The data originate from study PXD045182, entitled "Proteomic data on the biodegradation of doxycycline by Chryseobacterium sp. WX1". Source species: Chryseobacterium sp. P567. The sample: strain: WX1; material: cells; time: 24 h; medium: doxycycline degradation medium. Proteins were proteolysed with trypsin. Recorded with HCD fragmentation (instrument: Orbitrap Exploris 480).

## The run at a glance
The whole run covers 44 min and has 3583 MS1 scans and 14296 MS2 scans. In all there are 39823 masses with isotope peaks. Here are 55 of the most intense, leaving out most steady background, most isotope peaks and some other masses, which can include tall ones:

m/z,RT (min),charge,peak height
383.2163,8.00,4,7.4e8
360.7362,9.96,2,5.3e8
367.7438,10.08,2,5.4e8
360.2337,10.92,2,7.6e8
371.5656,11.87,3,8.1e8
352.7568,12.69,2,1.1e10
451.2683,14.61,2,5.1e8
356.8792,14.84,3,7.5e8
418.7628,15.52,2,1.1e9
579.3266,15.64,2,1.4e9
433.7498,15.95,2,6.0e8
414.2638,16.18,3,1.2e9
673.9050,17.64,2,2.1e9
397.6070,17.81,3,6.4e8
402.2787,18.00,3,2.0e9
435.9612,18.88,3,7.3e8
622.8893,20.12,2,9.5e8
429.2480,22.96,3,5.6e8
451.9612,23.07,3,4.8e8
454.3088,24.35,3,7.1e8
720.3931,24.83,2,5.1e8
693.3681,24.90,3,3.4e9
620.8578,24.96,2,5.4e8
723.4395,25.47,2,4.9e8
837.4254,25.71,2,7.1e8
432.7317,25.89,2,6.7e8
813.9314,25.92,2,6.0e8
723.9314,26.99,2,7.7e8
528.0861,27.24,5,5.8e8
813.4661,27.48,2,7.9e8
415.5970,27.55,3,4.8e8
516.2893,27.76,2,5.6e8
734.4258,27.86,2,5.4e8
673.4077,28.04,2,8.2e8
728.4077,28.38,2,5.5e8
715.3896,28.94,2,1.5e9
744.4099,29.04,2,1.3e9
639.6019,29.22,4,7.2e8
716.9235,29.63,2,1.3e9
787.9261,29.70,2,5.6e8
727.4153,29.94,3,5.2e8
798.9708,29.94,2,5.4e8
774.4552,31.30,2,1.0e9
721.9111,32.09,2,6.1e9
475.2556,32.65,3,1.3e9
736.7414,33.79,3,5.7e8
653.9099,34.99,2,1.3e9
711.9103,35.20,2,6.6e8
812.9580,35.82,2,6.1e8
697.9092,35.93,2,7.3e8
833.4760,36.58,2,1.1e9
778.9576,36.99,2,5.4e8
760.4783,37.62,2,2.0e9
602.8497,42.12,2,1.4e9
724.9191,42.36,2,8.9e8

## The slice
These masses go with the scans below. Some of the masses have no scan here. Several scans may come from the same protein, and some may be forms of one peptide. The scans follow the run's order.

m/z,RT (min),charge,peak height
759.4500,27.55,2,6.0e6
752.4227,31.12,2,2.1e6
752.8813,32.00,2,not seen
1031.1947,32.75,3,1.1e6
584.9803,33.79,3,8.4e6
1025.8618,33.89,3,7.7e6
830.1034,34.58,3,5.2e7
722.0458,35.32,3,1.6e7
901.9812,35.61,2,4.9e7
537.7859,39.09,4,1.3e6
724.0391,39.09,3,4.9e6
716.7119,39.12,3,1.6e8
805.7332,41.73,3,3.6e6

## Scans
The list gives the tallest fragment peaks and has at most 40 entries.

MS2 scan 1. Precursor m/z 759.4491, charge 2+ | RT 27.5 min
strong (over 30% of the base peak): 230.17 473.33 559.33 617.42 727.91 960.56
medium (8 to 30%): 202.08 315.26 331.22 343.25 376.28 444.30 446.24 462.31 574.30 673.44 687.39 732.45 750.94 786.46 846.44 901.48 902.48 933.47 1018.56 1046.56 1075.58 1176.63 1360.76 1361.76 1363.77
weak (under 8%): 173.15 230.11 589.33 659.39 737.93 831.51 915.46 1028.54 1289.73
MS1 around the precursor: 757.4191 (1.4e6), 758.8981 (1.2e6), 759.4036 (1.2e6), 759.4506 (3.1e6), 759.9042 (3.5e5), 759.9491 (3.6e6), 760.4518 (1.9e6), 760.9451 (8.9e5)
Matches:
- (tmt)-TDQLVDGAIK(tmt), 0.99
From: Universal stress protein (EU348_05550, A0A411DJZ1, Chryseobacterium indologenes)
Ion assignments: 230.17 tag ion, 331.22 b1, 376.28 y1, 446.24 b2, 574.30 b3, 617.42 y4, 659.39 a4, 687.39 b4, 732.45 y5, 750.94 parent-NH3(2+), 786.46 b5, 831.51 y6, 901.48 b6

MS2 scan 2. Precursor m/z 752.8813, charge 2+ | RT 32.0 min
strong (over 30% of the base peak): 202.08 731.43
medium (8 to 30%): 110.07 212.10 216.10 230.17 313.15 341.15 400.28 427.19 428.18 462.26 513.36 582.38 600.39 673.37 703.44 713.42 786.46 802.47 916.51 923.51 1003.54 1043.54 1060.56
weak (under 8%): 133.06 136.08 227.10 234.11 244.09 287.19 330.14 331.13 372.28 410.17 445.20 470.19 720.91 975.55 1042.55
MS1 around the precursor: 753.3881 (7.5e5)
Matches:
- (tmt)-GILSMANSGPNTN, 0.99
From: peptidylprolyl isomerase (EU348_21225, A0A411DUA7, Chryseobacterium indologenes)
Ion assignments: 133.06 y1, 212.10 internal PN, 216.10 y2-H2O, 230.17 tag ion, 234.11 y2, 287.19 b1, 313.15 internal PNT, 330.14 y3-H2O, 331.13 y3-NH3, 372.28 a2, 400.28 b2, 427.19 y4-H2O, 428.18 y4-NH3, 445.20 y4, 513.36 b3, 582.38 b4-H2O, 600.39 b4, 703.44 a5, 713.42 b5-H2O, 731.43 b5, 802.47 b6, 916.51 b7, 975.55 a8, 1003.54 b8, 1042.55 b9-H2O, 1043.54 b9-NH3, 1060.56 b9

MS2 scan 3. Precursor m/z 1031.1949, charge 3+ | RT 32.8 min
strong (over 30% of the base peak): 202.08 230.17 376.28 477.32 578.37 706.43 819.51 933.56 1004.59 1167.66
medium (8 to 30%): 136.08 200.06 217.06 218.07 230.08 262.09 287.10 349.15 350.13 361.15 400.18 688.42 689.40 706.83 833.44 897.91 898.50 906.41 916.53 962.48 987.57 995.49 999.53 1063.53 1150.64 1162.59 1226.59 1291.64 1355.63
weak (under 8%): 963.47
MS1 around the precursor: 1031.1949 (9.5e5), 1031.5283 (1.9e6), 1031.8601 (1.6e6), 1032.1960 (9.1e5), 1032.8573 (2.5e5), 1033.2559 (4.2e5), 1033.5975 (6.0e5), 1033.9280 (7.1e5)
Matches:
- M(ox)NVDK(tmt)ETYEGLNDGLYANLQTTK(tmt), 0.99
From: peptidylprolyl isomerase (EU348_21225, A0A411DUA7, Chryseobacterium indologenes)
Ion assignments: 136.08 immonium Y, 230.08 internal ND, 230.17 tag ion, 262.09 b2, 287.10 internal NDG, 349.15 internal YAN, 350.13 internal YEG, 361.15 b3, 376.28 y1, 400.18 internal GLND, 477.32 y2, 578.37 y3, 688.42 y4-H2O, 689.40 y4-NH3, 706.43 y4, 706.83 b10(2+), 819.51 y5, 833.44 b5, 897.91 b14-NH3(2+), 906.41 b14(2+), 916.53 y6-NH3, 933.56 y6, 962.48 b6, 987.57 y7-NH3, 999.53 b7-CH4SO, 1004.59 y7, 1063.53 b7, 1150.64 y8-NH3, 1162.59 b8-CH4SO, 1167.66 y8, 1226.59 b8, 1291.64 b9-CH4SO, 1355.63 b9

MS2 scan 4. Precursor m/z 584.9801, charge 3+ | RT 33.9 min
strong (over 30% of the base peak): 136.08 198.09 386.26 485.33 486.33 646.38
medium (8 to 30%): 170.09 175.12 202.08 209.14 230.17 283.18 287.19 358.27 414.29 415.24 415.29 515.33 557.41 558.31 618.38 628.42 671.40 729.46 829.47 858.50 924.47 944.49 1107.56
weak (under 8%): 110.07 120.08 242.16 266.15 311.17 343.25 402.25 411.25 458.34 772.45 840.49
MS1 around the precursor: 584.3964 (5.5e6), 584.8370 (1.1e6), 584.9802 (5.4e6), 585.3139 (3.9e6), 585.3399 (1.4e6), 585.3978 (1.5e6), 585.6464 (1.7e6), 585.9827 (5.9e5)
Matches:
- (tmt)-GVPYYDGTIFHRV, 0.99
From: peptidylprolyl isomerase (EU348_21225, A0A411DUA7, Chryseobacterium indologenes)
Ion assignments: 110.07 immonium H, 120.08 immonium F, 136.08 immonium Y, 230.17 tag ion, 287.19 b1, 358.27 a2, 386.26 b2, 411.25 y3, 415.24 y7(2+), 558.31 y4, 618.38 a4, 646.38 b4, 671.40 y5, 772.45 y6, 829.47 y7, 924.47 b6, 944.49 y8, 1107.56 y9

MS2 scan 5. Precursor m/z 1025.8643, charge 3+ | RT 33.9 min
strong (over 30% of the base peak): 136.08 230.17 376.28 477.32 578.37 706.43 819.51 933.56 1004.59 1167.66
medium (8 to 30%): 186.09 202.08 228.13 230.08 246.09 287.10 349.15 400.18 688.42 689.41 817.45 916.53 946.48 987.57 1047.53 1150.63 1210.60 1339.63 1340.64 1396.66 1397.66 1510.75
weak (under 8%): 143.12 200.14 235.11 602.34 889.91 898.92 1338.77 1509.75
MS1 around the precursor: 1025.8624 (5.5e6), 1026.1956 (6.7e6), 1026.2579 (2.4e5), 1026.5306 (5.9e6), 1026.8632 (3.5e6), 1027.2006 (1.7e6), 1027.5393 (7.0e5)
Against scan 3, this peptide measures about 15.99 Da lighter. Shared peaks include that scan's y1, y2, y3, y4, y5, y6, y7 and y8. Shifted by that mass: scan 3's b2 to 246.09, b5 to 817.45, b6 to 946.48, b7 to 1047.53, b8 to 1210.60.
Matches:
- MNVDK(tmt)ETYEGLNDGLYANLQTTK(tmt), 0.99
From: peptidylprolyl isomerase (EU348_21225, A0A411DUA7, Chryseobacterium indologenes)
Ion assignments: 136.08 immonium Y, 186.09 internal AN, 200.14 internal LN-CO, 228.13 internal LN, 230.08 internal ND, 230.17 tag ion, 235.11 internal YA, 246.09 b2, 287.10 internal NDG, 349.15 internal YAN, 376.28 y1, 400.18 internal GLND, 477.32 y2, 578.37 y3, 602.34 internal DK(tmt)E, 688.42 y4-H2O, 689.41 y4-NH3, 706.43 y4, 817.45 b5, 819.51 y5, 889.91 b14-NH3(2+), 916.53 y6-NH3, 933.56 y6, 946.48 b6, 987.57 y7-NH3, 1004.59 y7, 1047.53 b7, 1150.63 y8-NH3, 1167.66 y8, 1210.60 b8, 1339.63 b9, 1340.64 b9 iso1, 1396.66 b10, 1397.66 b10 iso1, 1509.75 b11, 1510.75 b11 iso1

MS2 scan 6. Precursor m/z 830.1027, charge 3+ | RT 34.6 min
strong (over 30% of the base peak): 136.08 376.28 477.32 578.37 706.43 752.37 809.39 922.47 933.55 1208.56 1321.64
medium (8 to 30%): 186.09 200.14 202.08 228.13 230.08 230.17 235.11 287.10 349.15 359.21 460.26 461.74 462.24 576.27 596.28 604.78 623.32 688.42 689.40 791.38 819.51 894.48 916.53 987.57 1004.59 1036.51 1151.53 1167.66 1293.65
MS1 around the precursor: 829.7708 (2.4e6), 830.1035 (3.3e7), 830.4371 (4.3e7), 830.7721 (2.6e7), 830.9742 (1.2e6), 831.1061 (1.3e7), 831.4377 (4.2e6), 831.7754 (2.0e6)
Compared with scan 5, the neutral mass is about 587.28 Da lighter. The peaks in common include that scan's y1, y2, y3, y4, y5, y6, y7 and y8. Moved by the same mass: scan 5's b7 to 460.26 (b2 here), b8 to 623.32 (b3 here), b10 to 809.39 (b5 here), b11 to 922.47 (b6 here).
Matches:
- (tmt)-ETYEGLNDGLYANLQTTK(tmt), 0.99
From: peptidylprolyl isomerase (EU348_21225, A0A411DUA7, Chryseobacterium indologenes)
Ion assignments: 136.08 immonium Y, 186.09 internal AN, 200.14 internal LN-CO, 228.13 internal LN, 230.08 internal ND, 230.17 tag ion, 235.11 internal YA, 287.10 internal NDG, 349.15 internal YAN, 359.21 b1, 376.28 y1, 460.26 b2, 462.24 internal LYAN, 477.32 y2, 578.37 y3, 623.32 b3, 688.42 y4-H2O, 689.40 y4-NH3, 706.43 y4, 752.37 b4, 791.38 b5-H2O, 809.39 b5, 819.51 y5, 894.48 a6, 916.53 y6-NH3, 922.47 b6, 933.55 y6, 987.57 y7-NH3, 1004.59 y7, 1036.51 b7, 1151.53 b8, 1167.66 y8, 1208.56 b9, 1293.65 a10, 1321.64 b10

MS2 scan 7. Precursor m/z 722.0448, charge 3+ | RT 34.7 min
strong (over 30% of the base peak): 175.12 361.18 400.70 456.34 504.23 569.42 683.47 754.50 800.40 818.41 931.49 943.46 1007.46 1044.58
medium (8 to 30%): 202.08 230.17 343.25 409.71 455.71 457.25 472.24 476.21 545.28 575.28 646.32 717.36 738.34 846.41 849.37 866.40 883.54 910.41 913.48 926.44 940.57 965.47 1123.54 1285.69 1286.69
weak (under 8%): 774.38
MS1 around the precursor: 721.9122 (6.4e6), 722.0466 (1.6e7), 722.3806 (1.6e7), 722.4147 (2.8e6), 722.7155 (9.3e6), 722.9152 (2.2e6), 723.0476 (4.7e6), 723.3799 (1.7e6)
Matches:
- (tmt)-EGETATLLIPPAM(ox)AYGER, 0.99
From: peptidylprolyl isomerase (EU348_21225, A0A411DUA7, Chryseobacterium indologenes)
Ion assignments: 175.12 y1, 230.17 tag ion, 361.18 y3, 455.71 y8(2+), 472.24 y9-CH4SO(2+), 504.23 y9(2+), 545.28 b3, 646.32 b4, 717.36 b5, 800.40 b6-H2O, 818.41 b6, 846.41 y8-CH4SO, 910.41 y8, 913.48 b7-H2O, 931.49 b7, 943.46 y9-CH4SO, 1007.46 y9, 1044.58 b8

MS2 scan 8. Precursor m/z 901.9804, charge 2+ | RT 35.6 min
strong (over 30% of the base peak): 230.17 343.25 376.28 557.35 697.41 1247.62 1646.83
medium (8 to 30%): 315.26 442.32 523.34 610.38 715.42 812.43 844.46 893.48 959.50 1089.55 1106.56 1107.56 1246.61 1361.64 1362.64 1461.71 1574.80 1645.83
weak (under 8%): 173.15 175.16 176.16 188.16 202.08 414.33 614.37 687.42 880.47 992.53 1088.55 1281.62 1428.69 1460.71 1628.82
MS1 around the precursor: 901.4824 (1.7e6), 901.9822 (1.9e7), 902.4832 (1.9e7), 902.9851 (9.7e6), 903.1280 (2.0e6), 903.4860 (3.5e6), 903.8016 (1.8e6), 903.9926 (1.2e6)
Matches:
- (tmt)-LVDGTEFDSSFK(tmt), 0.99
From: peptidylprolyl isomerase (EU348_21225, A0A411DUA7, Chryseobacterium indologenes)
Ion assignments: 230.17 tag ion, 315.26 a1, 343.25 b1, 376.28 y1, 414.33 a2, 442.32 b2, 523.34 y2, 557.35 b3, 610.38 y3, 614.37 b4, 687.42 a5, 697.41 y4, 715.42 b5, 812.43 y5, 844.46 b6, 959.50 y6, 1088.55 y7, 1089.55 y7 iso1, 1106.56 b8, 1246.61 y9, 1361.64 y10, 1460.71 y11

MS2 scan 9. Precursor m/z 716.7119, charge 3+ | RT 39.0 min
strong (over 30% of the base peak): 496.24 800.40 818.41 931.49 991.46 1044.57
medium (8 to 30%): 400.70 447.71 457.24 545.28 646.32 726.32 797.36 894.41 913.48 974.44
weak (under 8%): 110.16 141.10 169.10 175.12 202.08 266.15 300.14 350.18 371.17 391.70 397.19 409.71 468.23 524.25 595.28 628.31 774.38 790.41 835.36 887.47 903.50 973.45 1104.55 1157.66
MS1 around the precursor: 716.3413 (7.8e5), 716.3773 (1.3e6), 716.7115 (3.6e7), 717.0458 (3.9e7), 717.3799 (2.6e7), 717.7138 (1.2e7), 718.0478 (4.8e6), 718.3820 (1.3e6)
Against scan 7, the neutral mass is about 16.00 Da lighter. Recurring here: scan 7's b3, b4, b6, b7, b8 and y1. Moved by the same mass, divided by the ion's charge: scan 7's y8 to 894.41, y8(2+) to 447.71, y9 to 991.46, y9(2+) to 496.24.
Matches:
- (tmt)-EGETATLLIPPAMAYGER, 0.99
From: peptidylprolyl isomerase (EU348_21225, A0A411DUA7, Chryseobacterium indologenes)
Ion assignments: 141.10 internal PA-CO, 169.10 internal PA, 175.12 y1, 266.15 internal PPA, 300.14 internal PAM, 371.17 internal PAMA, 397.19 internal PPAM, 447.71 y8(2+), 468.23 internal PPAMA, 496.24 y9(2+), 524.25 y4, 545.28 b3, 595.28 y5, 628.31 b4-H2O, 646.32 b4, 726.32 y6, 790.41 a6, 797.36 y7, 800.40 b6-H2O, 818.41 b6, 894.41 y8, 903.50 a7, 913.48 b7-H2O, 931.49 b7, 973.45 y9-H2O, 974.44 y9-NH3, 991.46 y9, 1044.57 b8, 1104.55 y10, 1157.66 b9

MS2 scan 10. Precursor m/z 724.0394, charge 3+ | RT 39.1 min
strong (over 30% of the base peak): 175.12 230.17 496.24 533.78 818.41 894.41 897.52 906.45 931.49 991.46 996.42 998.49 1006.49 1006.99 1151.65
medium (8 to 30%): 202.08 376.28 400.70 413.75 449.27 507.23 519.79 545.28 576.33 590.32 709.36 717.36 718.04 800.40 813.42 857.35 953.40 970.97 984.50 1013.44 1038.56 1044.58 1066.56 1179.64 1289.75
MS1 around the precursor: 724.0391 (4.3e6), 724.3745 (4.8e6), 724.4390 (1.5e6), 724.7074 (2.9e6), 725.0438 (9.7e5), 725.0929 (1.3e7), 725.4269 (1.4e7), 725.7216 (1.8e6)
Matches: unidentified

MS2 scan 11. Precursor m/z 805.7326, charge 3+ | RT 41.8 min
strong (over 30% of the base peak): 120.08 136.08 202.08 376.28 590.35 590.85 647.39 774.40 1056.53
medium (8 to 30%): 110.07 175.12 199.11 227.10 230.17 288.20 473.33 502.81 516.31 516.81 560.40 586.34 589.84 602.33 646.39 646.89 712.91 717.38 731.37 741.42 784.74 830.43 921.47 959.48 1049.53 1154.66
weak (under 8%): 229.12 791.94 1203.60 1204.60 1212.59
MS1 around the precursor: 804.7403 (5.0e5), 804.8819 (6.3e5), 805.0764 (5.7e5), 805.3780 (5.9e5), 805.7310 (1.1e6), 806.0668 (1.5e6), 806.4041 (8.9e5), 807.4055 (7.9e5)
Matches:
- (tmt)-AIGDMGFQYFPEVEANEIR, 0.99
From: Universal stress protein (EU348_05550, A0A411DJZ1, Chryseobacterium indologenes)
Ion assignments: 120.08 immonium F, 136.08 immonium Y, 175.12 y1, 199.11 internal PE-CO, 227.10 internal PE, 229.12 internal EV, 230.17 tag ion, 288.20 y2, 586.34 b4, 602.33 y5, 717.38 b5, 731.37 y6, 774.40 b6, 830.43 y7, 921.47 b7, 959.48 y8, 1049.53 b8, 1056.53 y9, 1203.60 y10, 1204.60 y10 iso1, 1212.59 b9

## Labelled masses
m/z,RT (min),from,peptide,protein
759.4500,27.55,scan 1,(tmt)-TDQLVDGAIK(tmt),Universal stress protein (A0A411DJZ1)
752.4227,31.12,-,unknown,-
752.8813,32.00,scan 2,(tmt)-GILSMANSGPNTN,peptidylprolyl isomerase (A0A411DUA7)
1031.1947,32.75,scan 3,M(ox)NVDK(tmt)ETYEGLNDGLYANLQTTK(tmt),peptidylprolyl isomerase (A0A411DUA7)
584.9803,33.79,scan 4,(tmt)-GVPYYDGTIFHRV,peptidylprolyl isomerase (A0A411DUA7)
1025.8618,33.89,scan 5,MNVDK(tmt)ETYEGLNDGLYANLQTTK(tmt),peptidylprolyl isomerase (A0A411DUA7)
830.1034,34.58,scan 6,(tmt)-ETYEGLNDGLYANLQTTK(tmt),peptidylprolyl isomerase (A0A411DUA7)
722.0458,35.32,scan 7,(tmt)-EGETATLLIPPAM(ox)AYGER,peptidylprolyl isomerase (A0A411DUA7)
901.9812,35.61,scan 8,(tmt)-LVDGTEFDSSFK(tmt),peptidylprolyl isomerase (A0A411DUA7)
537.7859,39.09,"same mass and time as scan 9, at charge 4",(tmt)-EGETATLLIPPAMAYGER,peptidylprolyl isomerase (A0A411DUA7)
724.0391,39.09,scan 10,unknown,-
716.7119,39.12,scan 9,(tmt)-EGETATLLIPPAMAYGER,peptidylprolyl isomerase (A0A411DUA7)
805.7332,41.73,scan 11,(tmt)-AIGDMGFQYFPEVEANEIR,Universal stress protein (A0A411DJZ1)

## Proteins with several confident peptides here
- Scans 1 and 11: 2 peptides of Universal stress protein (EU348_05550, A0A411DJZ1, Chryseobacterium indologenes). These scans cover residues 14-23 and 45-63 of its 145 residues.
- Scans 2, 3, 4, 5, 6, 7, 8 and 9: 6 peptides of peptidylprolyl isomerase (EU348_21225, A0A411DUA7, Chryseobacterium indologenes). These scans cover residues 10-32, 67-79, 115-127, 277-288 and 315-332 of its 354 residues.